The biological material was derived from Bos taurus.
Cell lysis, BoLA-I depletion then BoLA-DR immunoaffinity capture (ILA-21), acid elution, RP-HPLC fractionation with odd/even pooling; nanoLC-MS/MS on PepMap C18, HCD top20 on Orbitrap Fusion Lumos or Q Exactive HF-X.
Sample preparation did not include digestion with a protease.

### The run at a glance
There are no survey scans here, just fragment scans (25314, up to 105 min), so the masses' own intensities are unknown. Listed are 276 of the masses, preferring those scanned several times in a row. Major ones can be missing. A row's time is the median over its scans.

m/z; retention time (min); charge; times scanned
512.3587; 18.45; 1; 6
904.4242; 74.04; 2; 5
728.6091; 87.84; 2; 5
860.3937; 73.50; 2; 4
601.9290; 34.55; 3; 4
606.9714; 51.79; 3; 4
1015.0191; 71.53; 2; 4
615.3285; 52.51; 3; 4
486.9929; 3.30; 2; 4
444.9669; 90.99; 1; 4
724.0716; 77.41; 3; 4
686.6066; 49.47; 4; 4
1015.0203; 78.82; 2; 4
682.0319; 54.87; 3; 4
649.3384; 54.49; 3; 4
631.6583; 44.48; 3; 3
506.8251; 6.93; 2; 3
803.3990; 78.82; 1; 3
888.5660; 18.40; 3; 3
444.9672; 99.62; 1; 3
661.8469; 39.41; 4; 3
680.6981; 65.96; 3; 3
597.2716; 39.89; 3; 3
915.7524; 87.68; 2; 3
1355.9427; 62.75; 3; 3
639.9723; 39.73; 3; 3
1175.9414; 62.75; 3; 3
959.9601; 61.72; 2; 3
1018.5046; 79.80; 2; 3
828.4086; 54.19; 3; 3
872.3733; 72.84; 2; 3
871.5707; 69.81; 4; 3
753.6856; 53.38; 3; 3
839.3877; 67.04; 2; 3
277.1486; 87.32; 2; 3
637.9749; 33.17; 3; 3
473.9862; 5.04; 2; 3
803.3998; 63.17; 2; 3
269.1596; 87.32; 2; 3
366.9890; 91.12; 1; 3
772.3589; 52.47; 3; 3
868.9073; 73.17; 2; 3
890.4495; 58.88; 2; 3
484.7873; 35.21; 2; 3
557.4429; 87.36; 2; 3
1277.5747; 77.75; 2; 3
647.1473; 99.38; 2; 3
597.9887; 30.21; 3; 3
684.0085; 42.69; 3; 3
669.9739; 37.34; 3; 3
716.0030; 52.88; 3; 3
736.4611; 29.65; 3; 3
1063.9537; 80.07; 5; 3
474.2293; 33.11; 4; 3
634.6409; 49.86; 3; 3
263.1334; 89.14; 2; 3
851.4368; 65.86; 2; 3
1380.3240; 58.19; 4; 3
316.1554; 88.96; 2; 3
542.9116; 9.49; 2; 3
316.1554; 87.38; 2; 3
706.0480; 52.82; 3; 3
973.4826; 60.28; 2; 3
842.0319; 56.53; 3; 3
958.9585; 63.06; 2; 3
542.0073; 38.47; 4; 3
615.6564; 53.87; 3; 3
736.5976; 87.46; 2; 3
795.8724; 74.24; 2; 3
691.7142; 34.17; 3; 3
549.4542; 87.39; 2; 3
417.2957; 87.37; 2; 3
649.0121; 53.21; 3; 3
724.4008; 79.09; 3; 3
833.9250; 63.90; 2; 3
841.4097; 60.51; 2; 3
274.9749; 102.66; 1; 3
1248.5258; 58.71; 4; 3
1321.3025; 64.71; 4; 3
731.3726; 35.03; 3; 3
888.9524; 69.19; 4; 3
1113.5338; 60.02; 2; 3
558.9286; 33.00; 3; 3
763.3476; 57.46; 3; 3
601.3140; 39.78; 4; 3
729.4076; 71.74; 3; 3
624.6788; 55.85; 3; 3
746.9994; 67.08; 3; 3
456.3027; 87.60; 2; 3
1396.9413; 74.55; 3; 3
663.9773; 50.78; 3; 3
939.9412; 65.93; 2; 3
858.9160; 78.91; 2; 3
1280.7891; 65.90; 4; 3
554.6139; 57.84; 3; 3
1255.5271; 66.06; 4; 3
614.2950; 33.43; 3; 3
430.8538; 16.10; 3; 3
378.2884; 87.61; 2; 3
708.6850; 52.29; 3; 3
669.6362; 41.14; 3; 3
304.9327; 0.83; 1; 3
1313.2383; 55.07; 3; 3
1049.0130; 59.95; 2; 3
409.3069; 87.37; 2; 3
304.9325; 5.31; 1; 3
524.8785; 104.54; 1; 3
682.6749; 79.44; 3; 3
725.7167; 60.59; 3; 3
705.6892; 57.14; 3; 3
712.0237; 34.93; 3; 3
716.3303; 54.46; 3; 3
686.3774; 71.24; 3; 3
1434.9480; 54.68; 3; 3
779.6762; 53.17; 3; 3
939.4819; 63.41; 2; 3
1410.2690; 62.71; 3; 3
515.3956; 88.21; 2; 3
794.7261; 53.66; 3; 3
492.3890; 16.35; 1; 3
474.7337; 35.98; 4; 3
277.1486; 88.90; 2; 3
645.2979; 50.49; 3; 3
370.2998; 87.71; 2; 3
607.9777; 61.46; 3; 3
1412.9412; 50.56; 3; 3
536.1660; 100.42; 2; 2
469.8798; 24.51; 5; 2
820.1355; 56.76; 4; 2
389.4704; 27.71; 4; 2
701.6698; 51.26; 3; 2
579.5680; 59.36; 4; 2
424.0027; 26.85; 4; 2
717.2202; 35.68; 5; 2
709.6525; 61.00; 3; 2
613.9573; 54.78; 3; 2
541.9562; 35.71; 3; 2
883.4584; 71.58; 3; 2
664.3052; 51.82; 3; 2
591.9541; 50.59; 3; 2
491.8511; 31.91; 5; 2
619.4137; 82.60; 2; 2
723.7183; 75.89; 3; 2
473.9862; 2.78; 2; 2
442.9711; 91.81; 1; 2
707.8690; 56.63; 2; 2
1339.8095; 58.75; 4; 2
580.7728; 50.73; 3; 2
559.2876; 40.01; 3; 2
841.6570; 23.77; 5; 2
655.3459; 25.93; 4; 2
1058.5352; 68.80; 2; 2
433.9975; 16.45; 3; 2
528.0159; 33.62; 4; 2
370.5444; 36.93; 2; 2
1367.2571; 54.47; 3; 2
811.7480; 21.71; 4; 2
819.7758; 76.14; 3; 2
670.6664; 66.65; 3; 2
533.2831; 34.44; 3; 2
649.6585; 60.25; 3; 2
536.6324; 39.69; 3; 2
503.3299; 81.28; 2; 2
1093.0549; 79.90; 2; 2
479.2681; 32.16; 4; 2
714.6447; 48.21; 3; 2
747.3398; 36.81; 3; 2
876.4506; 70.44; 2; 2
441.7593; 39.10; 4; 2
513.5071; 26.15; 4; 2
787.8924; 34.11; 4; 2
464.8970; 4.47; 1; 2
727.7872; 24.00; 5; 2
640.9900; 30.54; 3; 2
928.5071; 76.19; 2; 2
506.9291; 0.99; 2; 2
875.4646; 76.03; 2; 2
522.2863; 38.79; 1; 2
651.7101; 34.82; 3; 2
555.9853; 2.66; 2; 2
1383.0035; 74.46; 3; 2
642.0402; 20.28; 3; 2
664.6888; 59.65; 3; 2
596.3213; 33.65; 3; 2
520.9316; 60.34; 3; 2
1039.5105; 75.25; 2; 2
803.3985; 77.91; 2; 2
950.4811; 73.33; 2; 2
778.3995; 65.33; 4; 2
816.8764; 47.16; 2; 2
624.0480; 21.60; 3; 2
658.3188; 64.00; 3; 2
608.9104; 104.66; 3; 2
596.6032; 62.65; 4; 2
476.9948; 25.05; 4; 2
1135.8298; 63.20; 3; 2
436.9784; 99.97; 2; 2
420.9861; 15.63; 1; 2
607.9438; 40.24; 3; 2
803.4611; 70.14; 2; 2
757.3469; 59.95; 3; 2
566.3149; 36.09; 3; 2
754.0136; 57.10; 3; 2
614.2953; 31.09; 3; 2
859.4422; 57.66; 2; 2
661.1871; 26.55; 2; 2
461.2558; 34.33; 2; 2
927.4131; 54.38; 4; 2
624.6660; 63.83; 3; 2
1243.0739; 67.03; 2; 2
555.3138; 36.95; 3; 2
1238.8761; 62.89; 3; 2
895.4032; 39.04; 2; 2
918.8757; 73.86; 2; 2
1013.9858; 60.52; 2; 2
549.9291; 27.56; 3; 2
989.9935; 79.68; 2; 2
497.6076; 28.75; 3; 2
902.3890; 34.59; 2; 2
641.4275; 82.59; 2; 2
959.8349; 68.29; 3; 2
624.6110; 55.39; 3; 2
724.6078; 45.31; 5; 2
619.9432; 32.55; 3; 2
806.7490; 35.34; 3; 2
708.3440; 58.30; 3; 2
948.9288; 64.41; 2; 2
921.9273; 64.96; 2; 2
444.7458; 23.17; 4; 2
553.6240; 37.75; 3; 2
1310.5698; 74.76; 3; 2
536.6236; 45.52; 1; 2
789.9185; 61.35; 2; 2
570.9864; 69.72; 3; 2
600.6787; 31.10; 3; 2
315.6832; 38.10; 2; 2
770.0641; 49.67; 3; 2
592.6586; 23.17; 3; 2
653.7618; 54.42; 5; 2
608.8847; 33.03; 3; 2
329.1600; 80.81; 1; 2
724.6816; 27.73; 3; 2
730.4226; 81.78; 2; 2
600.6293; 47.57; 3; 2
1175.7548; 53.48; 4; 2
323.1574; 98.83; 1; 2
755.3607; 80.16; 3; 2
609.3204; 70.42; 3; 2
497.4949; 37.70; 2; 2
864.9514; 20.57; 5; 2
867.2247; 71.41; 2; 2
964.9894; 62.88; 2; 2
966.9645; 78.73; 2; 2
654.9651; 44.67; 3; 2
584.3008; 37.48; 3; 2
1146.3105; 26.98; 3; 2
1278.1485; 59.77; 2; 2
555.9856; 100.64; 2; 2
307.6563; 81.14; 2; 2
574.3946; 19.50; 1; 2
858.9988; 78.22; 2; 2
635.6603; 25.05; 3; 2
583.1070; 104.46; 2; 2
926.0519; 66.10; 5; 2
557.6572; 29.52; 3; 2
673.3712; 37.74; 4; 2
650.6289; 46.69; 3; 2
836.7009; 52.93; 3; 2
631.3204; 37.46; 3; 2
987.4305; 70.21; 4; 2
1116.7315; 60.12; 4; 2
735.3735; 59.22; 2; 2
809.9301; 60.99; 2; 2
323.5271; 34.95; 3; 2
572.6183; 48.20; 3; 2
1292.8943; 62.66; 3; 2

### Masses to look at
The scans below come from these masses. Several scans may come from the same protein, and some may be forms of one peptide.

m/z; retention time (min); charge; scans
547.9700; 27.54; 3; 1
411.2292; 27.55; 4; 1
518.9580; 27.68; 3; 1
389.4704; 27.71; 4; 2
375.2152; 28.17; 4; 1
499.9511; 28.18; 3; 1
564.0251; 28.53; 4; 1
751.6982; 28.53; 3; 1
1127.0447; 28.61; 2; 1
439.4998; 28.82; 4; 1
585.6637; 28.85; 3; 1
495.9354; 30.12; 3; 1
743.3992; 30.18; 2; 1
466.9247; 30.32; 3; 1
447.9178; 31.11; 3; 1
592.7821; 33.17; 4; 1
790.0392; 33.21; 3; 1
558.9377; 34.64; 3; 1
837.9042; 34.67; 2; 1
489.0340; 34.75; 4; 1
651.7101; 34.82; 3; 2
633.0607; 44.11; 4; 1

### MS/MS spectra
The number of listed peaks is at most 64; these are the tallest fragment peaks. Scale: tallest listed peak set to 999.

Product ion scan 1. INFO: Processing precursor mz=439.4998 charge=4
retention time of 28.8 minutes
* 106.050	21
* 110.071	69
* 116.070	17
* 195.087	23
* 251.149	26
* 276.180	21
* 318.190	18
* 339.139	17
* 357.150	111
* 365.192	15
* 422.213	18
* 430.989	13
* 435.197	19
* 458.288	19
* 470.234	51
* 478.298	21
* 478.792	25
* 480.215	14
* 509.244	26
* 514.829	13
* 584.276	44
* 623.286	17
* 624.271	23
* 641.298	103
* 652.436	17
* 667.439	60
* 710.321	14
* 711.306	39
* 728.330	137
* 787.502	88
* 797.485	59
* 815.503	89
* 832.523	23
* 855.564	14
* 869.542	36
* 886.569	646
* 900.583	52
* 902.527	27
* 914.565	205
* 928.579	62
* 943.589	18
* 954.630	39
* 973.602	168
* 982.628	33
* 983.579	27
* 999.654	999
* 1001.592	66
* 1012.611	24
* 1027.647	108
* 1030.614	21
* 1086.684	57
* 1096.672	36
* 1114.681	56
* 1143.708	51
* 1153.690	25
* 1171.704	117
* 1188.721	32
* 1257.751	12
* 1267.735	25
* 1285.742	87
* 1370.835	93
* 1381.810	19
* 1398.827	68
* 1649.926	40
Proposed peptide: IRRNKFVLSGNLHGGS
Certainty: 0.99
From: Carboxypeptidase D (CPD, E1BLR9)
Fragment ions: 106.050 = y(1) | 357.150 = y(4) | 470.234 = y(5) | 584.276 = y(6) | 641.298 = y(7) | 728.330 = y(8) | 815.503 = b(6) | 914.565 = b(7) | 1027.647 = b(8) | 1114.681 = b(9) | 1171.704 = b(10) | 1285.742 = b(11) | 1398.827 = b(12) | 1649.926 = b(15) | 339.139 = y(4)-H2O | 623.286 = y(7)-H2O | 624.271 = y(7)-NH3 | 710.321 = y(8)-H2O | 711.306 = y(8)-NH3 | 797.485 = b(6)-H2O | 1096.672 = b(9)-H2O | 1153.690 = b(10)-H2O | 1267.735 = b(11)-H2O | 1381.810 = b(12)-NH3 | 787.502 = a(6) | 886.569 = a(7) | 999.654 = a(8) | 1086.684 = a(9) | 1143.708 = a(10) | 1257.751 = a(11) | 1370.835 = a(12) | 365.192 = int(NLH) | 422.213 = int(GNLH) | 110.071 = imm H

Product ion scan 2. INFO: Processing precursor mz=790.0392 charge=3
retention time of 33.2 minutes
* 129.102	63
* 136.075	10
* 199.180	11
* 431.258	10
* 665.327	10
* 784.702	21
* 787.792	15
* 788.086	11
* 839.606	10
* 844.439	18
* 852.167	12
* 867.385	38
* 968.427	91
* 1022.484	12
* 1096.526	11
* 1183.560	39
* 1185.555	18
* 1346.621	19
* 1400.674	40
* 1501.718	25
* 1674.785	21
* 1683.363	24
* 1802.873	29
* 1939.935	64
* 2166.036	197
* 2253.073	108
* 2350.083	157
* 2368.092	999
Proposed peptide: DSPEHKATGVYSKTSDDEVFR
Certainty: 0.99
From: Carboxypeptidase D (CPD, E1BLR9)
Fragment ions: 665.327 = y(5) | 867.385 = y(7) | 968.427 = y(8) | 1096.526 = y(9) | 1183.560 = y(10) | 1346.621 = y(11) | 1674.785 = y(15) | 1802.873 = y(16) | 1939.935 = y(17) | 2166.036 = y(19) | 2253.073 = y(20) | 1022.484 = b(10) | 1185.555 = b(11) | 1400.674 = b(13) | 1501.718 = b(14) | 2368.092 = precursor | 136.075 = imm Y

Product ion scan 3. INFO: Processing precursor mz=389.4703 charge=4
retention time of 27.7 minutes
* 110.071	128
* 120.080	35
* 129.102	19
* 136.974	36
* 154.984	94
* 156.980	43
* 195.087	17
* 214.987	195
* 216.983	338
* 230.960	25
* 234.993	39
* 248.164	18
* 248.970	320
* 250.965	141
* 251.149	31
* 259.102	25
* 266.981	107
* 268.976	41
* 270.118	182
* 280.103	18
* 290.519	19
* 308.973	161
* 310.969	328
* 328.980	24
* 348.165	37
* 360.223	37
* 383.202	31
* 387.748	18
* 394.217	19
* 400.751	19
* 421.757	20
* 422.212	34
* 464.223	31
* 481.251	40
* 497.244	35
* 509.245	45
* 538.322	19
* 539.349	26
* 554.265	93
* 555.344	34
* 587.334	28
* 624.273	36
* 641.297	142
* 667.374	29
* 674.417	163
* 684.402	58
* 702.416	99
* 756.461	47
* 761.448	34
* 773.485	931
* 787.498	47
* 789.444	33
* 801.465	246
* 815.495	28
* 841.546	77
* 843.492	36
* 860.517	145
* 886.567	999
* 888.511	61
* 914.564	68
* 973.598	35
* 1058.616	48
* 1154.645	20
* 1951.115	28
Proposed peptide: RRNKFVLSGNLHGG
Certainty: 0.99
From: Carboxypeptidase D (CPD, E1BLR9)
Fragment ions: 270.118 = y(3) | 383.202 = y(4) | 497.244 = y(5) | 554.265 = y(6) | 641.297 = y(7) | 555.344 = b(4) | 702.416 = b(5) | 914.564 = b(7) | 1058.616 = b(9) | 624.273 = y(7)-NH3 | 538.322 = b(4)-NH3 | 684.402 = b(5)-H2O | 1154.645 = b(10)-H2O | 674.417 = a(5) | 886.567 = a(7) | 110.071 = imm H | 120.080 = imm F

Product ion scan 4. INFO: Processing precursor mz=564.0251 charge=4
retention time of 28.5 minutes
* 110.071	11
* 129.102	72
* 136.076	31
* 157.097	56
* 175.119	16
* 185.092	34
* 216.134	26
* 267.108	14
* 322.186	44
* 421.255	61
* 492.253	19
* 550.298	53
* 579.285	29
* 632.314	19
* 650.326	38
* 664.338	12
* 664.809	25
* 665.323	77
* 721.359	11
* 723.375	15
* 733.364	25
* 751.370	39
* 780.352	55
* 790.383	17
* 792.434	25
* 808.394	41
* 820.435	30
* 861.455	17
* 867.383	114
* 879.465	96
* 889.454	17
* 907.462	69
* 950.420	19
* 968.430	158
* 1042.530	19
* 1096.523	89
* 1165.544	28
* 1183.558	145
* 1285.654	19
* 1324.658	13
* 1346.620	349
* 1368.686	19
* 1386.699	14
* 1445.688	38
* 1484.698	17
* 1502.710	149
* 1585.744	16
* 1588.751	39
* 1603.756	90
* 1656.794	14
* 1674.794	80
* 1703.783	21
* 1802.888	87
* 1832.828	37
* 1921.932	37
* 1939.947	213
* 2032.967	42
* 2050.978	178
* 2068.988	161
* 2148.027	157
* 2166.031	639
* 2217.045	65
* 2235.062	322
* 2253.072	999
Against scan 2, the neutral mass is about 115.02 Da lighter. Recurring here: scan 2's y(8), y(9), y(10), y(11), y(15), y(16), y(17) and y(19). Shifted by that mass: scan 2's b(10) to 907.462 (b(9) here), b(13) to 1285.654 (b(12) here), b(14) to 1386.699 (b(13) here).
Proposed peptide: SPEHKATGVYSKTSDDEVFR
Certainty: 0.99
From: Carboxypeptidase D (CPD, E1BLR9)
Fragment ions: 175.119 = y(1) | 322.186 = y(2) | 421.255 = y(3) | 550.298 = y(4) | 665.323 = y(5) | 780.352 = y(6) | 867.383 = y(7) | 968.430 = y(8) | 1096.523 = y(9) | 1183.558 = y(10) | 1346.620 = y(11) | 1445.688 = y(12) | 1502.710 = y(13) | 1603.756 = y(14) | 1674.794 = y(15) | 1802.888 = y(16) | 1939.947 = y(17) | 2068.988 = y(18) | 2166.031 = y(19) | 185.092 = b(2) | 579.285 = b(5) | 650.326 = b(6) | 751.370 = b(7) | 808.394 = b(8) | 907.462 = b(9) | 1285.654 = b(12) | 1386.699 = b(13) | 1588.751 = b(15) | 1703.783 = b(16) | 1832.828 = b(17) | 950.420 = y(8)-H2O | 1165.544 = y(10)-H2O | 664.809 = y(11)-H2O++ | 1484.698 = y(13)-H2O | 1585.744 = y(14)-H2O | 1656.794 = y(15)-H2O | 1921.932 = y(17)-H2O | 2050.978 = y(18)-H2O | 2148.027 = y(19)-H2O | 632.314 = b(6)-H2O | 733.364 = b(7)-H2O | 790.383 = b(8)-H2O | 889.454 = b(9)-H2O | 1368.686 = b(13)-H2O | 157.097 = a(2) | 723.375 = a(7) | 879.465 = a(9) | 2253.072 = precursor | 216.134 = int(SK) | 267.108 = int(EH) | 492.253 = int(PEHK) | 664.338 = int(PEHKAT) | 110.071 = imm H | 136.076 = imm Y

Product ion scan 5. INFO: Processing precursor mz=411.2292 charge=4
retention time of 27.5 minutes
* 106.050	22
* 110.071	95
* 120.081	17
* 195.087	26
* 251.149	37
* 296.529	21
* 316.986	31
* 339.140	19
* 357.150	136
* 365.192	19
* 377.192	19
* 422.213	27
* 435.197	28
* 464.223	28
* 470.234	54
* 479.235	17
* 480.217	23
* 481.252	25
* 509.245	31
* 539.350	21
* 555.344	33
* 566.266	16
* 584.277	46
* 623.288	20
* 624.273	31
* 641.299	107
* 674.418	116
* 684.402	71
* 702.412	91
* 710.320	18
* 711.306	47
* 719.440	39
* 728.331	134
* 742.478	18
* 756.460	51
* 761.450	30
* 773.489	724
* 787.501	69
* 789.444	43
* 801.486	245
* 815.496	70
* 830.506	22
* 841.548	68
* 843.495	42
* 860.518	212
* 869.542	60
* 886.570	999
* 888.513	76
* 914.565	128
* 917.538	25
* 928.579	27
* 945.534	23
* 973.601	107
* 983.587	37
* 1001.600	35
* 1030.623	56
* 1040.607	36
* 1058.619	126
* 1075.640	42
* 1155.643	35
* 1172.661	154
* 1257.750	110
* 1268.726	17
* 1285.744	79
Compared with scan 3, the neutral mass is about 87.04 Da heavier. Recurring here: that scan's b(4), b(5), b(7) and b(9). Moved by the same mass: that scan's y(3) to 357.150 (y(4) here), y(4) to 470.234 (y(5) here), y(5) to 584.277 (y(6) here), y(6) to 641.299 (y(7) here), y(7) to 728.331 (y(8) here).
Proposed peptide: RRNKFVLSGNLHGGS
Certainty: 0.99
From: Carboxypeptidase D (CPD, E1BLR9)
Fragment ions: 106.050 = y(1) | 357.150 = y(4) | 470.234 = y(5) | 584.277 = y(6) | 641.299 = y(7) | 728.331 = y(8) | 555.344 = b(4) | 702.412 = b(5) | 801.486 = b(6) | 914.565 = b(7) | 1001.600 = b(8) | 1058.619 = b(9) | 1172.661 = b(10) | 1285.744 = b(11) | 339.140 = y(4)-H2O | 566.266 = y(6)-H2O | 623.288 = y(7)-H2O | 624.273 = y(7)-NH3 | 710.320 = y(8)-H2O | 711.306 = y(8)-NH3 | 684.402 = b(5)-H2O | 983.587 = b(8)-H2O | 1040.607 = b(9)-H2O | 1155.643 = b(10)-NH3 | 1268.726 = b(11)-NH3 | 674.418 = a(5) | 773.489 = a(6) | 886.570 = a(7) | 973.601 = a(8) | 1030.623 = a(9) | 1257.750 = a(11) | 365.192 = int(NLH) | 422.213 = int(GNLH) | 110.071 = imm H | 120.081 = imm F

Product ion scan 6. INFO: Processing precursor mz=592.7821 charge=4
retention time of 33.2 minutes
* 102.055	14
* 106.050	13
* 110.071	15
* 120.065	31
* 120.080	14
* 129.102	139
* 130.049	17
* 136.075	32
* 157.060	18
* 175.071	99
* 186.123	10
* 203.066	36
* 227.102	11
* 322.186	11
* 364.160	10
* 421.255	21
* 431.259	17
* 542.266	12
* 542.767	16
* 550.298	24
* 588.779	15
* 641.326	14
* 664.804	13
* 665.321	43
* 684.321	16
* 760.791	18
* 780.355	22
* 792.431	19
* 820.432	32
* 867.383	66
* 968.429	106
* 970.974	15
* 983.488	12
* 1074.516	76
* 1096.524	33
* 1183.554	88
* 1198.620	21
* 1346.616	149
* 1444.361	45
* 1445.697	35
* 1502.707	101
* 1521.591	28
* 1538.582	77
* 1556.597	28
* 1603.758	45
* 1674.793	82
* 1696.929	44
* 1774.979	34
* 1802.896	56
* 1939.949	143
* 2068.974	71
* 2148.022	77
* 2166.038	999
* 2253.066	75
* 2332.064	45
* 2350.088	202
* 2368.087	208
Same neutral mass as scan 2, at another charge and at about the same time. The peaks in common include that scan's y(9), y(10), y(11), y(15), y(16), y(17), y(19) and y(20).
Proposed peptide: DSPEHKATGVYSKTSDDEVFR
Certainty: 0.99
From: Carboxypeptidase D (CPD, E1BLR9)
Fragment ions: 322.186 = y(2) | 421.255 = y(3) | 550.298 = y(4) | 665.321 = y(5) | 780.355 = y(6) | 867.383 = y(7) | 968.429 = y(8) | 1096.524 = y(9) | 1183.554 = y(10) | 1346.616 = y(11) | 1445.697 = y(12) | 1502.707 = y(13) | 1603.758 = y(14) | 1674.793 = y(15) | 1802.896 = y(16) | 1939.949 = y(17) | 2068.974 = y(18) | 2166.038 = y(19) | 542.266 = y(19)++++ | 2253.066 = y(20) | 203.066 = b(2) | 664.804 = y(11)-H2O++ | 2148.022 = y(19)-H2O | 1074.516 = y(19)-H2O++ | 175.071 = a(2) | 2368.087 = precursor | 227.102 = int(PE) | 364.160 = int(PEH) | 102.055 = imm E | 110.071 = imm H | 120.080 = imm F | 136.075 = imm Y

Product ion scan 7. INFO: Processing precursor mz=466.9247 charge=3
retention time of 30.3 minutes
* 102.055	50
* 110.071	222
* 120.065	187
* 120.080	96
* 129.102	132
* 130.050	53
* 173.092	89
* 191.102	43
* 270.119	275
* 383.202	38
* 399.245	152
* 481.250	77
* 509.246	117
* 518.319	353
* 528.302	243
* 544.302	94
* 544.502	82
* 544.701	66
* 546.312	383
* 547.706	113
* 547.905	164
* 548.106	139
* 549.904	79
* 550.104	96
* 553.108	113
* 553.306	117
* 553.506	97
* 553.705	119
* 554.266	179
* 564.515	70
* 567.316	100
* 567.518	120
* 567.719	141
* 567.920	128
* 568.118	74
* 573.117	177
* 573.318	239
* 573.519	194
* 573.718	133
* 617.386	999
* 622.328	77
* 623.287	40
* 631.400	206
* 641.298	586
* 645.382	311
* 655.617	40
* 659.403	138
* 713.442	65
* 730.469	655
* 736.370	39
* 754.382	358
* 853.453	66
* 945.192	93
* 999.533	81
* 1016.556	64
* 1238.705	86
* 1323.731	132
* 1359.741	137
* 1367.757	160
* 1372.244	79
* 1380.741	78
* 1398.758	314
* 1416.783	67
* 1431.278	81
Against scan 3, this peptide measures about 156.10 Da lighter. Recurring here: that scan's y(3), y(4), y(6) and y(7). Shifted by that mass: that scan's b(4) to 399.245 (b(3) here), b(5) to 546.312 (b(4) here).
Proposed peptide: RNKFVLSGNLHGG
Certainty: 0.99
From: Carboxypeptidase D (CPD, E1BLR9)
Fragment ions: 270.119 = y(3) | 383.202 = y(4) | 554.266 = y(6) | 641.298 = y(7) | 754.382 = y(8) | 853.453 = y(9) | 399.245 = b(3) | 546.312 = b(4) | 645.382 = b(5) | 1016.556 = b(9) | 1323.731 = b(12) | 623.287 = y(7)-H2O | 736.370 = y(8)-H2O | 528.302 = b(4)-H2O | 999.533 = b(9)-NH3 | 518.319 = a(4) | 617.386 = a(5) | 1398.758 = precursor | 110.071 = imm H | 120.080 = imm F

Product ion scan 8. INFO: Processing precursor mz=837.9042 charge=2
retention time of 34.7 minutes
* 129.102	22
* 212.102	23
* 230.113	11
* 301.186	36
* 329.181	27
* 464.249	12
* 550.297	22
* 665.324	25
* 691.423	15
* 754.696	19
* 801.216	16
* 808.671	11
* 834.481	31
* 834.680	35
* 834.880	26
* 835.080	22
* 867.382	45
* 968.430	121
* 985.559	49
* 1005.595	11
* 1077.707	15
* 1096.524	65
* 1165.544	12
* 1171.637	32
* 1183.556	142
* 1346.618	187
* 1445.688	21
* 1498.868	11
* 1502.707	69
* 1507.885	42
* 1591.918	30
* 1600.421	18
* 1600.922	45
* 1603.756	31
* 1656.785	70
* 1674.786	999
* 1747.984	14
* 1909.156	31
Compared with scan 4, the neutral mass is about 578.28 Da lighter. Shared peaks include that scan's y(7), y(8), y(9), y(10), y(11), y(12), y(13) and y(14). Moved by the same mass: scan 4's b(8) to 230.113 (b(3) here), b(9) to 329.181 (b(4) here).
Proposed peptide: ATGVYSKTSDDEVFR
Certainty: 0.99
From: Carboxypeptidase D (CPD, E1BLR9)
Fragment ions: 550.297 = y(4) | 665.324 = y(5) | 867.382 = y(7) | 968.430 = y(8) | 1096.524 = y(9) | 1183.556 = y(10) | 1346.618 = y(11) | 1445.688 = y(12) | 1502.707 = y(13) | 1603.756 = y(14) | 230.113 = b(3) | 329.181 = b(4) | 1165.544 = y(10)-H2O | 212.102 = b(3)-H2O | 301.186 = a(4) | 1674.786 = precursor

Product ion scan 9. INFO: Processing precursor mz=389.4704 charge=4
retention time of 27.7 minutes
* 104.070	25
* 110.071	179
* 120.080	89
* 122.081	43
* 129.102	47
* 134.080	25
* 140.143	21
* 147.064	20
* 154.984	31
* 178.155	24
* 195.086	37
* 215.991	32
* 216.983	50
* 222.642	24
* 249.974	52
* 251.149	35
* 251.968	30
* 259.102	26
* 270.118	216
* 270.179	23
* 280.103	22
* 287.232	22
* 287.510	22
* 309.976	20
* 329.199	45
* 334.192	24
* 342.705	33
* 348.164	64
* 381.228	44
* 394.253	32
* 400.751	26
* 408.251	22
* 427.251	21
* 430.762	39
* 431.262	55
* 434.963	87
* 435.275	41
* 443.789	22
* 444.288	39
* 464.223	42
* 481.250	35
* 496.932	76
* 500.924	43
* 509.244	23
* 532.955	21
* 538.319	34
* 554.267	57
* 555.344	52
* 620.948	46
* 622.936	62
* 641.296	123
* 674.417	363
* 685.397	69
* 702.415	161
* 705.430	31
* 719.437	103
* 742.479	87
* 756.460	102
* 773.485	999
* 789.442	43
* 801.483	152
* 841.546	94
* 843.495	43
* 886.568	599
Same precursor as scan 3 and at about the same time. The peaks in common include scan 3's b(4), b(5), y(3), y(6) and y(7).
Proposed peptide: RRNKFVLSGNLHGG
Certainty: 0.99
From: Carboxypeptidase D (CPD, E1BLR9)
Fragment ions: 270.118 = y(3) | 554.267 = y(6) | 641.296 = y(7) | 427.251 = b(3) | 555.344 = b(4) | 702.415 = b(5) | 801.483 = b(6) | 538.319 = b(4)-NH3 | 685.397 = b(5)-NH3 | 342.705 = b(5)-H2O++ | 674.417 = a(5) | 773.485 = a(6) | 259.102 = int(SGN) | 110.071 = imm H | 120.080 = imm F

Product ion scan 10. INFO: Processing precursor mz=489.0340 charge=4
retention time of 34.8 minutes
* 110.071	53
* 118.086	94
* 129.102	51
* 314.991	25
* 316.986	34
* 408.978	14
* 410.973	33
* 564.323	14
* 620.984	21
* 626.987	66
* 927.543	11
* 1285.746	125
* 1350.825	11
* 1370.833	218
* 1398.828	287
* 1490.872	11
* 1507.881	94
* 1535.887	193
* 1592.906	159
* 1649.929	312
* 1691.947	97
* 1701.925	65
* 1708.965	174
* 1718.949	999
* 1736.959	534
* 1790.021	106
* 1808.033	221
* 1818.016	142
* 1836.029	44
Compared with scan 1, the neutral mass is about 198.14 Da heavier. Shared peaks include that scan's b(11), b(12) and b(15).
Proposed peptide: IRRNKFVLSGNLHGGSVV
Certainty: 0.90
From: Carboxypeptidase D (CPD, E1BLR9)
Fragment ions: 118.086 = y(1) | 1285.746 = b(11) | 1398.828 = b(12) | 1535.887 = b(13) | 1592.906 = b(14) | 1649.929 = b(15) | 1736.959 = b(16) | 1836.029 = b(17) | 1718.949 = b(16)-H2O | 1818.016 = b(17)-H2O | 1370.833 = a(12) | 1708.965 = a(16) | 1808.033 = a(17) | 110.071 = imm H

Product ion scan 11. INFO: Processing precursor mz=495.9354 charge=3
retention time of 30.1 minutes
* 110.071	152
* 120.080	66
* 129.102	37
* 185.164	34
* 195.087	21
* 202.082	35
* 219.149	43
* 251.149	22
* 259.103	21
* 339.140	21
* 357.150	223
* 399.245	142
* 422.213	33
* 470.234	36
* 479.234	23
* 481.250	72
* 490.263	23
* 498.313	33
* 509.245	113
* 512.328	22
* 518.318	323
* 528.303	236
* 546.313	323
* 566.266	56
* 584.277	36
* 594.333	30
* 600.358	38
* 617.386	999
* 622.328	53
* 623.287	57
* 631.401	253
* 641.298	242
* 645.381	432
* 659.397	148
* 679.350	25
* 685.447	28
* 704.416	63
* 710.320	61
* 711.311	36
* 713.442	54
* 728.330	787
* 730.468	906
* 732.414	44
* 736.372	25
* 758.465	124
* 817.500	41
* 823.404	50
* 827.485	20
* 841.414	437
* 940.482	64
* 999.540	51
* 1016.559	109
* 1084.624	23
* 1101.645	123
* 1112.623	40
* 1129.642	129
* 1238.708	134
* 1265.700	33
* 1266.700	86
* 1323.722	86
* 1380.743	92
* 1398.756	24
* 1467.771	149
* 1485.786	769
Compared with scan 7, the neutral mass is about 87.03 Da heavier. The peaks in common include that scan's b(3), b(4), b(5), b(9) and b(12). Moved by the same mass: scan 7's y(3) to 357.150 (y(4) here), y(4) to 470.234 (y(5) here), y(6) to 641.298 (y(7) here), y(7) to 728.330 (y(8) here), y(8) to 841.414 (y(9) here).
Proposed peptide: RNKFVLSGNLHGGS
Certainty: 0.99
From: Carboxypeptidase D (CPD, E1BLR9)
Fragment ions: 357.150 = y(4) | 470.234 = y(5) | 584.277 = y(6) | 641.298 = y(7) | 728.330 = y(8) | 841.414 = y(9) | 940.482 = y(10) | 399.245 = b(3) | 546.313 = b(4) | 645.381 = b(5) | 758.465 = b(6) | 1016.559 = b(9) | 1129.642 = b(10) | 1266.700 = b(11) | 1323.722 = b(12) | 1380.743 = b(13) | 202.082 = y(3)-H2O | 339.140 = y(4)-H2O | 566.266 = y(6)-H2O | 623.287 = y(7)-H2O | 710.320 = y(8)-H2O | 823.404 = y(9)-H2O | 528.303 = b(4)-H2O | 827.485 = b(7)-H2O | 999.540 = b(9)-NH3 | 1112.623 = b(10)-NH3 | 518.318 = a(4) | 617.386 = a(5) | 730.468 = a(6) | 1101.645 = a(10) | 1238.708 = a(11) | 490.263 = precursor-NH3+++ | 1485.786 = precursor | 195.087 = int(HG) | 251.149 = int(LH) | 259.103 = int(SGN) | 422.213 = int(GNLH) | 110.071 = imm H | 120.080 = imm F

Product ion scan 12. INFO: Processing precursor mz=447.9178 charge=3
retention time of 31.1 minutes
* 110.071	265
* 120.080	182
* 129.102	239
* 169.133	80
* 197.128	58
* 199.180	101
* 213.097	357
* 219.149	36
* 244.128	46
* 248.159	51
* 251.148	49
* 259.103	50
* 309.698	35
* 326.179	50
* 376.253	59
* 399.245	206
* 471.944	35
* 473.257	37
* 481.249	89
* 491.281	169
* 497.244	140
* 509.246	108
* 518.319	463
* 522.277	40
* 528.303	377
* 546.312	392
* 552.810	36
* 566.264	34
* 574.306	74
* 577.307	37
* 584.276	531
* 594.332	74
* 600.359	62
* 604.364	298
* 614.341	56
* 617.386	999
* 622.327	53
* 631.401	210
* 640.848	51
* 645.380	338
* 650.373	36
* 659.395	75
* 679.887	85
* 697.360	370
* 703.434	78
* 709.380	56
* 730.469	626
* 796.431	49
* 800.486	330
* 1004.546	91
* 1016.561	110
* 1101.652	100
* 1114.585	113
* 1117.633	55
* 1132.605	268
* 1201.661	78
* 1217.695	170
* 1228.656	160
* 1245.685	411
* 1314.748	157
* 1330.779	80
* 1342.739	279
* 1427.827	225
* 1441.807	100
Compared with scan 7, this peptide measures about 57.02 Da lighter. Recurring here: scan 7's b(3), b(4), b(5) and b(9). Moved by the same mass: that scan's y(3) to 213.097 (y(2) here), y(4) to 326.179 (y(3) here), y(6) to 497.244 (y(5) here), y(7) to 584.276 (y(6) here), y(8) to 697.360 (y(7) here).
Proposed peptide: RNKFVLSGNLHG
Certainty: 0.99
From: Carboxypeptidase D (CPD, E1BLR9)
Fragment ions: 213.097 = y(2) | 326.179 = y(3) | 497.244 = y(5) | 584.276 = y(6) | 697.360 = y(7) | 796.431 = y(8) | 399.245 = b(3) | 546.312 = b(4) | 645.380 = b(5) | 1016.561 = b(9) | 566.264 = y(6)-H2O | 528.303 = b(4)-H2O | 518.319 = a(4) | 617.386 = a(5) | 259.103 = int(SGN) | 110.071 = imm H | 120.080 = imm F

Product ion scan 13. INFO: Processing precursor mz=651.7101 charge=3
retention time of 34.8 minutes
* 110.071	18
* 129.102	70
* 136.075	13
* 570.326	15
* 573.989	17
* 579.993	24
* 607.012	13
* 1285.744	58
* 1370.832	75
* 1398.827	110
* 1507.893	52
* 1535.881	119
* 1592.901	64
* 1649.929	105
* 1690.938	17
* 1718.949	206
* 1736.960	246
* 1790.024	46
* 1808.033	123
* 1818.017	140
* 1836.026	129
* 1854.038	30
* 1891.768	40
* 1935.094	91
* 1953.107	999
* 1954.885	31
The same neutral mass as scan 10, at another charge and at about the same time. Shared peaks include scan 10's b(11), b(12), b(13), b(14), b(15), b(16) and b(17).
Proposed peptide: IRRNKFVLSGNLHGGSVV
Certainty: 0.90
From: Carboxypeptidase D (CPD, E1BLR9)
Fragment ions: 1285.744 = b(11) | 1398.827 = b(12) | 1535.881 = b(13) | 1592.901 = b(14) | 1649.929 = b(15) | 1736.960 = b(16) | 1836.026 = b(17) | 1718.949 = b(16)-H2O | 1818.017 = b(17)-H2O | 1370.832 = a(12) | 1507.893 = a(13) | 1808.033 = a(17) | 1953.107 = precursor | 110.071 = imm H

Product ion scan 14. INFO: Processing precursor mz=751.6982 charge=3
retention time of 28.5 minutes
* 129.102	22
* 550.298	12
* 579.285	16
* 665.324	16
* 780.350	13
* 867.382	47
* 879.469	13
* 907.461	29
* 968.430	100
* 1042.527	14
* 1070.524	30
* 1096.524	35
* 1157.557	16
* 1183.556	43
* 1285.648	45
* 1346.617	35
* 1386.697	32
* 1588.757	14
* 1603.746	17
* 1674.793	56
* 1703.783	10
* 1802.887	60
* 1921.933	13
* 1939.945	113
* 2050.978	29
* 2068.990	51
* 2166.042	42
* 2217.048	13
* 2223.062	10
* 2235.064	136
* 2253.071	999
Same neutral mass as scan 4, in a different charge state and at about the same time. Recurring here: that scan's y(10), y(11), y(14), y(15), y(16), y(17), y(18) and y(19).
Proposed peptide: SPEHKATGVYSKTSDDEVFR
Certainty: 0.99
From: Carboxypeptidase D (CPD, E1BLR9)
Fragment ions: 550.298 = y(4) | 665.324 = y(5) | 780.350 = y(6) | 867.382 = y(7) | 968.430 = y(8) | 1096.524 = y(9) | 1183.556 = y(10) | 1346.617 = y(11) | 1603.746 = y(14) | 1674.793 = y(15) | 1802.887 = y(16) | 1939.945 = y(17) | 2068.990 = y(18) | 2166.042 = y(19) | 579.285 = b(5) | 907.461 = b(9) | 1070.524 = b(10) | 1157.557 = b(11) | 1285.648 = b(12) | 1386.697 = b(13) | 1588.757 = b(15) | 1703.783 = b(16) | 1921.933 = y(17)-H2O | 2050.978 = y(18)-H2O | 879.469 = a(9) | 1042.527 = a(10) | 2253.071 = precursor

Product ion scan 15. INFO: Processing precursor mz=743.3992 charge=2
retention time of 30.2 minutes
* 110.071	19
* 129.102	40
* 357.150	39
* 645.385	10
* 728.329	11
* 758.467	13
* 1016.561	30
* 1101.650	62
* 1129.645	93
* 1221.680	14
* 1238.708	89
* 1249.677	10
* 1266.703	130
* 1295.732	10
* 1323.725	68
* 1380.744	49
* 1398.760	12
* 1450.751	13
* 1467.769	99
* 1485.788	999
Same neutral mass as scan 11, at another charge and at about the same time. The peaks in common include that scan's b(6), b(9), b(10), b(11), b(12), b(13), y(4) and y(8).
Proposed peptide: RNKFVLSGNLHGGS
Certainty: 0.99
From: Carboxypeptidase D (CPD, E1BLR9)
Fragment ions: 357.150 = y(4) | 728.329 = y(8) | 645.385 = b(5) | 758.467 = b(6) | 1016.561 = b(9) | 1129.645 = b(10) | 1266.703 = b(11) | 1323.725 = b(12) | 1380.744 = b(13) | 1249.677 = b(11)-NH3 | 1101.650 = a(10) | 1238.708 = a(11) | 1295.732 = a(12) | 1485.788 = precursor | 110.071 = imm H

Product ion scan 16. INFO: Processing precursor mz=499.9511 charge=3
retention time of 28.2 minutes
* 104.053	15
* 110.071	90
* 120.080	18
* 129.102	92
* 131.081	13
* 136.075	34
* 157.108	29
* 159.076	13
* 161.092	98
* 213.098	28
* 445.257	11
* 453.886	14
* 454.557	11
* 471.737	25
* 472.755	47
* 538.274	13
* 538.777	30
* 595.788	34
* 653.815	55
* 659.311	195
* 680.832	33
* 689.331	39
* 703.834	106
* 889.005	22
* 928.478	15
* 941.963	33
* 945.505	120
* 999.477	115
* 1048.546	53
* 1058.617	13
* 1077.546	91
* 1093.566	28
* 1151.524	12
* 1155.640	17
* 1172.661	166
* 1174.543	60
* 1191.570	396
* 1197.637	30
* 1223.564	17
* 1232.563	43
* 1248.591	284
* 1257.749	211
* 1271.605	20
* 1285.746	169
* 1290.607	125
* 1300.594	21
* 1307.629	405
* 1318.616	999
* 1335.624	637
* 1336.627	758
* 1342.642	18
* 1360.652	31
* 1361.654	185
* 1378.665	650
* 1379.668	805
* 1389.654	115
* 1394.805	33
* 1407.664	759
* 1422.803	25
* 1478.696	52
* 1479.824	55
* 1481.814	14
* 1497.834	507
Relative to scan 5, the neutral mass is about 144.06 Da lighter. Shared peaks include that scan's b(9), b(10) and b(11). Shifted by that mass: that scan's y(4) to 213.098 (y(2) here).
Proposed peptide: RRNKFVLSGNLHG
Certainty: 0.85
Other contenders: something else [0.15]
From: Carboxypeptidase D (CPD, E1BLR9)
Fragment ions: 213.098 = y(2) | 157.108 = b(2)++ | 1058.617 = b(9) | 1172.661 = b(10) | 1285.746 = b(11) | 1422.803 = b(12) | 1155.640 = b(10)-NH3 | 1257.749 = a(11) | 1394.805 = a(12) | 1497.834 = precursor | 110.071 = imm H | 120.080 = imm F

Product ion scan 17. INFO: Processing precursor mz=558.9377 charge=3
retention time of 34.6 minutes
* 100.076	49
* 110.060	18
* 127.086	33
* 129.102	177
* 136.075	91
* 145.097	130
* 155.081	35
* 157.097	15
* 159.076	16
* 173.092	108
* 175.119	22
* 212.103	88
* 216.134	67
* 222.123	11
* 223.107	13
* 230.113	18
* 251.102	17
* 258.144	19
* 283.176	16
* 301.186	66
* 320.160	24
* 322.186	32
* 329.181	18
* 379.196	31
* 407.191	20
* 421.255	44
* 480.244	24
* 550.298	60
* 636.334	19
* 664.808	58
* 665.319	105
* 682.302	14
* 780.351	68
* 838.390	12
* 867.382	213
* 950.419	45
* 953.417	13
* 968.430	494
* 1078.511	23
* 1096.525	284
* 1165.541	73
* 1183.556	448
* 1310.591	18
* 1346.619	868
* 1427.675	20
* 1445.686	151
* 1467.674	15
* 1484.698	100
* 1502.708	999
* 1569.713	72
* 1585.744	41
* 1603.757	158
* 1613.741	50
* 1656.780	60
Same neutral mass as scan 8, at another charge and at about the same time. The peaks in common include that scan's y(7), y(8), y(9), y(10), y(11), y(12), y(13) and y(14).
Proposed peptide: ATGVYSKTSDDEVFR
Certainty: 0.99
From: Carboxypeptidase D (CPD, E1BLR9)
Fragment ions: 175.119 = y(1) | 322.186 = y(2) | 421.255 = y(3) | 550.298 = y(4) | 665.319 = y(5) | 780.351 = y(6) | 867.382 = y(7) | 968.430 = y(8) | 1096.525 = y(9) | 1183.556 = y(10) | 1346.619 = y(11) | 1445.686 = y(12) | 1502.708 = y(13) | 1603.757 = y(14) | 173.092 = b(2) | 230.113 = b(3) | 329.181 = b(4) | 950.419 = y(8)-H2O | 1078.511 = y(9)-H2O | 1165.541 = y(10)-H2O | 664.808 = y(11)-H2O++ | 1427.675 = y(12)-H2O | 1484.698 = y(13)-H2O | 1585.744 = y(14)-H2O | 155.081 = b(2)-H2O | 212.103 = b(3)-H2O | 145.097 = a(2) | 301.186 = a(4) | 129.102 = int(GV-CO) | 157.097 = int(GV) | 159.076 = int(TG) | 216.134 = int(SK) | 223.107 = int(YS-CO) | 251.102 = int(YS) | 258.144 = int(TGV) | 320.160 = int(GVY) | 379.196 = int(YSK) | 407.191 = int(GVYS) | 480.244 = int(YSKT) | 136.075 = imm Y

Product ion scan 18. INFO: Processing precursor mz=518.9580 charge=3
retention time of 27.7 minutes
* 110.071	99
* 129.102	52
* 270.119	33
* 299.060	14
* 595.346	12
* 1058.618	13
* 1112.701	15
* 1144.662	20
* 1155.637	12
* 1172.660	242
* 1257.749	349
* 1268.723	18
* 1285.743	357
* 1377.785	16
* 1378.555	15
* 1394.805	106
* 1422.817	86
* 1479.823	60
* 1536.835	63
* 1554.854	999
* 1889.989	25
Against scan 16, the neutral mass is about 57.02 Da heavier. Recurring here: scan 16's b(9), b(10) and b(11). Shifted by that mass: that scan's b(12) to 1479.823 (b(13) here), y(2) to 270.119 (y(3) here).
Proposed peptide: RRNKFVLSGNLHGG
Certainty: 0.90
From: Carboxypeptidase D (CPD, E1BLR9)
Fragment ions: 270.119 = y(3) | 1058.618 = b(9) | 1172.660 = b(10) | 1285.743 = b(11) | 1479.823 = b(13) | 1155.637 = b(10)-NH3 | 1268.723 = b(11)-NH3 | 1144.662 = a(10) | 1257.749 = a(11) | 1554.854 = precursor | 110.071 = imm H

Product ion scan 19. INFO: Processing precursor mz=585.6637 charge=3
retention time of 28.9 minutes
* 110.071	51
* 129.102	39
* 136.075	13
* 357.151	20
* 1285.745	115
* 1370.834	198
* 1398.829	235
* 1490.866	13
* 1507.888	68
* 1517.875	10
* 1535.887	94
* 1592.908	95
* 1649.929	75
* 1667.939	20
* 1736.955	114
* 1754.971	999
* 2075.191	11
Same neutral mass as scan 1, at another charge and at about the same time. Shared peaks include that scan's b(11), b(12), b(15) and y(4).
Proposed peptide: IRRNKFVLSGNLHGGS
Certainty: 0.90
From: Carboxypeptidase D (CPD, E1BLR9)
Fragment ions: 357.151 = y(4) | 1285.745 = b(11) | 1398.829 = b(12) | 1535.887 = b(13) | 1592.908 = b(14) | 1649.929 = b(15) | 1517.875 = b(13)-H2O | 1370.834 = a(12) | 1507.888 = a(13) | 1754.971 = precursor | 110.071 = imm H

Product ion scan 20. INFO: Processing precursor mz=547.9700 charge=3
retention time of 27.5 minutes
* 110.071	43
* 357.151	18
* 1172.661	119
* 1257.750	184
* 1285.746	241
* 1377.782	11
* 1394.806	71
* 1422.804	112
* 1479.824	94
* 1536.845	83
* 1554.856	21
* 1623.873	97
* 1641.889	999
Same neutral mass as scan 5, at another charge and at about the same time. Recurring here: scan 5's b(10), b(11) and y(4).
Proposed peptide: RRNKFVLSGNLHGGS
Certainty: 0.90
From: Carboxypeptidase D (CPD, E1BLR9)
Fragment ions: 357.151 = y(4) | 1172.661 = b(10) | 1285.746 = b(11) | 1422.804 = b(12) | 1479.824 = b(13) | 1536.845 = b(14) | 1257.750 = a(11) | 1394.806 = a(12) | 1641.889 = precursor | 110.071 = imm H

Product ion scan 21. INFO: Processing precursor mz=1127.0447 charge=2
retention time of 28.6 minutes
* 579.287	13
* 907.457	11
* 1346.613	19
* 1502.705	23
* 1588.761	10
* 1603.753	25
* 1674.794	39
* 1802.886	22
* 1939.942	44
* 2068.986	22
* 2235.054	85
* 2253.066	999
Same neutral mass as scan 14, at another charge and at about the same time. Shared peaks include scan 14's b(9), b(15), y(11), y(14), y(15), y(16), y(17) and y(18).
Proposed peptide: SPEHKATGVYSKTSDDEVFR
Certainty: 0.90
From: Carboxypeptidase D (CPD, E1BLR9)
Fragment ions: 1346.613 = y(11) | 1502.705 = y(13) | 1603.753 = y(14) | 1674.794 = y(15) | 1802.886 = y(16) | 1939.942 = y(17) | 2068.986 = y(18) | 579.287 = b(5) | 907.457 = b(9) | 1588.761 = b(15) | 2253.066 = precursor

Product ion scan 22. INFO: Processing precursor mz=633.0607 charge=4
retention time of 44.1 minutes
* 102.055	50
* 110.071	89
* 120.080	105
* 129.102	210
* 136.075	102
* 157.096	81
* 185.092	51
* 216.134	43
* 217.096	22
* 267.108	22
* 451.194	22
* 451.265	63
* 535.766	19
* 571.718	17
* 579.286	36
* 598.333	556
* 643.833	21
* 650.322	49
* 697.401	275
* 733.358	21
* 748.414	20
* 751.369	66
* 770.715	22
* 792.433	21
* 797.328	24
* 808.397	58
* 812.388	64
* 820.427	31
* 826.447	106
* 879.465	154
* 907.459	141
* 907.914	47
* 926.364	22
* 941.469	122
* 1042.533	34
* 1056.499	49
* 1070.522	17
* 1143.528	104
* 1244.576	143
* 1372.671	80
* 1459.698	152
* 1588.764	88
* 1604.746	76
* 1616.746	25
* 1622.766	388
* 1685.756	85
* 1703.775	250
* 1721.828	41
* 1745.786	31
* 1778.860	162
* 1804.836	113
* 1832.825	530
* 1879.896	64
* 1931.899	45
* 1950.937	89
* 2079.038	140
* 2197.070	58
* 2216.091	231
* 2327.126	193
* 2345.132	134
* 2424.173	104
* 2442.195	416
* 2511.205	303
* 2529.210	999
Compared with scan 21, the neutral mass is about 276.14 Da heavier. The peaks in common include scan 21's b(5), b(9) and b(15). Moved by the same mass: that scan's y(11) to 1622.766 (y(13) here), y(13) to 1778.860 (y(15) here), y(14) to 1879.896 (y(16) here), y(15) to 1950.937 (y(17) here), y(16) to 2079.038 (y(18) here).
Proposed peptide: SPEHKATGVYSKTSDDEVFRYL
Certainty: 0.99
From: Carboxypeptidase D (CPD, E1BLR9)
Fragment ions: 451.265 = y(3) | 598.333 = y(4) | 697.401 = y(5) | 826.447 = y(6) | 941.469 = y(7) | 1056.499 = y(8) | 1143.528 = y(9) | 1244.576 = y(10) | 1372.671 = y(11) | 1459.698 = y(12) | 1622.766 = y(13) | 1721.828 = y(14) | 1778.860 = y(15) | 1879.896 = y(16) | 1950.937 = y(17) | 2079.038 = y(18) | 2216.091 = y(19) | 2345.132 = y(20) | 2442.195 = y(21) | 185.092 = b(2) | 451.194 = b(4) | 579.286 = b(5) | 650.322 = b(6) | 751.369 = b(7) | 808.397 = b(8) | 907.459 = b(9) | 1070.522 = b(10) | 535.766 = b(10)++ | 1588.764 = b(15) | 1703.775 = b(16) | 1832.825 = b(17) | 1931.899 = b(18) | 1604.746 = y(13)-H2O | 2327.126 = y(20)-H2O | 2424.173 = y(21)-H2O | 217.096 = b(4)-H2O++ | 733.358 = b(7)-H2O | 1685.756 = b(16)-H2O | 907.914 = b(17)-H2O++ | 157.096 = a(2) | 879.465 = a(9) | 1042.533 = a(10) | 1804.836 = a(17) | 2529.210 = precursor | 216.134 = int(SK) | 267.108 = int(EH) | 102.055 = imm E | 110.071 = imm H | 120.080 = imm F | 136.075 = imm Y

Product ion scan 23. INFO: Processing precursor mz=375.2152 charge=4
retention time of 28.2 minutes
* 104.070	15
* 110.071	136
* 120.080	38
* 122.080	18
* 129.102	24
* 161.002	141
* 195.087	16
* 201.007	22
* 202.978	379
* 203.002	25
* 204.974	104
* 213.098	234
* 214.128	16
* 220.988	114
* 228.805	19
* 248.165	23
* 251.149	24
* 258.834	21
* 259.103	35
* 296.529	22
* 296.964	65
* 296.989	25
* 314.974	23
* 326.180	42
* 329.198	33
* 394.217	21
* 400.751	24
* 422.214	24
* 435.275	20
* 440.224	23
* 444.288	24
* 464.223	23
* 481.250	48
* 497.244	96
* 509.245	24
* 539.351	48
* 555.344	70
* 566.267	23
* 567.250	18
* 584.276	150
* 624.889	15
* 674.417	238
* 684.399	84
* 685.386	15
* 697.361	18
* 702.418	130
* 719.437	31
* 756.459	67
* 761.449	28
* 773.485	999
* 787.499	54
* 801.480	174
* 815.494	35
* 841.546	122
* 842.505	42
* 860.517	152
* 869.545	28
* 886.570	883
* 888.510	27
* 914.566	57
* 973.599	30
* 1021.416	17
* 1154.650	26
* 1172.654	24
Compared with scan 3, the neutral mass is about 57.02 Da lighter. Recurring here: scan 3's b(4), b(5) and b(7). Shifted by that mass: scan 3's y(3) to 213.098 (y(2) here), y(4) to 326.180 (y(3) here), y(5) to 440.224 (y(4) here), y(6) to 497.244 (y(5) here), y(7) to 584.276 (y(6) here).
Proposed peptide: RRNKFVLSGNLHG
Certainty: 0.99
From: Carboxypeptidase D (CPD, E1BLR9)
Fragment ions: 213.098 = y(2) | 326.180 = y(3) | 440.224 = y(4) | 497.244 = y(5) | 584.276 = y(6) | 697.361 = y(7) | 214.128 = b(3)++ | 555.344 = b(4) | 702.418 = b(5) | 801.480 = b(6) | 914.566 = b(7) | 1172.654 = b(10) | 195.087 = y(2)-H2O | 422.214 = y(4)-H2O | 566.267 = y(6)-H2O | 567.250 = y(6)-NH3 | 684.399 = b(5)-H2O | 685.386 = b(5)-NH3 | 1154.650 = b(10)-H2O | 674.417 = a(5) | 773.485 = a(6) | 886.570 = a(7) | 259.103 = int(SGN) | 110.071 = imm H | 120.080 = imm F

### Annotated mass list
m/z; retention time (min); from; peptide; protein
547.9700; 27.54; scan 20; RRNKFVLSGNLHGGS; CPD
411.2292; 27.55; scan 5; RRNKFVLSGNLHGGS; CPD
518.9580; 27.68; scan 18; RRNKFVLSGNLHGG; CPD
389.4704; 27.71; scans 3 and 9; RRNKFVLSGNLHGG; CPD
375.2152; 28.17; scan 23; RRNKFVLSGNLHG; CPD
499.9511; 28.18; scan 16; RRNKFVLSGNLHG; CPD
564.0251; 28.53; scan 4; SPEHKATGVYSKTSDDEVFR; CPD
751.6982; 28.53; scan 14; SPEHKATGVYSKTSDDEVFR; CPD
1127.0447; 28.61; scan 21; SPEHKATGVYSKTSDDEVFR; CPD
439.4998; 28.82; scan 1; IRRNKFVLSGNLHGGS; CPD
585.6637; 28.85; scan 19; IRRNKFVLSGNLHGGS; CPD
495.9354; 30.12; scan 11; RNKFVLSGNLHGGS; CPD
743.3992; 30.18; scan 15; RNKFVLSGNLHGGS; CPD
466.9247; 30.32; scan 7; RNKFVLSGNLHGG; CPD
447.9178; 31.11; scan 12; RNKFVLSGNLHG; CPD
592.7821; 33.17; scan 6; DSPEHKATGVYSKTSDDEVFR; CPD
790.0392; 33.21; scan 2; DSPEHKATGVYSKTSDDEVFR; CPD
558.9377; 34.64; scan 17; ATGVYSKTSDDEVFR; CPD
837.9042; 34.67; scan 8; ATGVYSKTSDDEVFR; CPD
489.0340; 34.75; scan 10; IRRNKFVLSGNLHGGSVV; CPD
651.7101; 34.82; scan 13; IRRNKFVLSGNLHGGSVV; CPD
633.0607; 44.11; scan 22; SPEHKATGVYSKTSDDEVFRYL; CPD

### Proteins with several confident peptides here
- Scans 1, 2, 3, 4, 5, 6, 7, 8, 9, 10, 11, 12, 13, 14, 15, 16, 17, 18, 19, 20, 21, 22 and 23: 12 peptides of Carboxypeptidase D (CPD, E1BLR9). These scans cover residues 244-261 and 268-290 of its 1377 residues.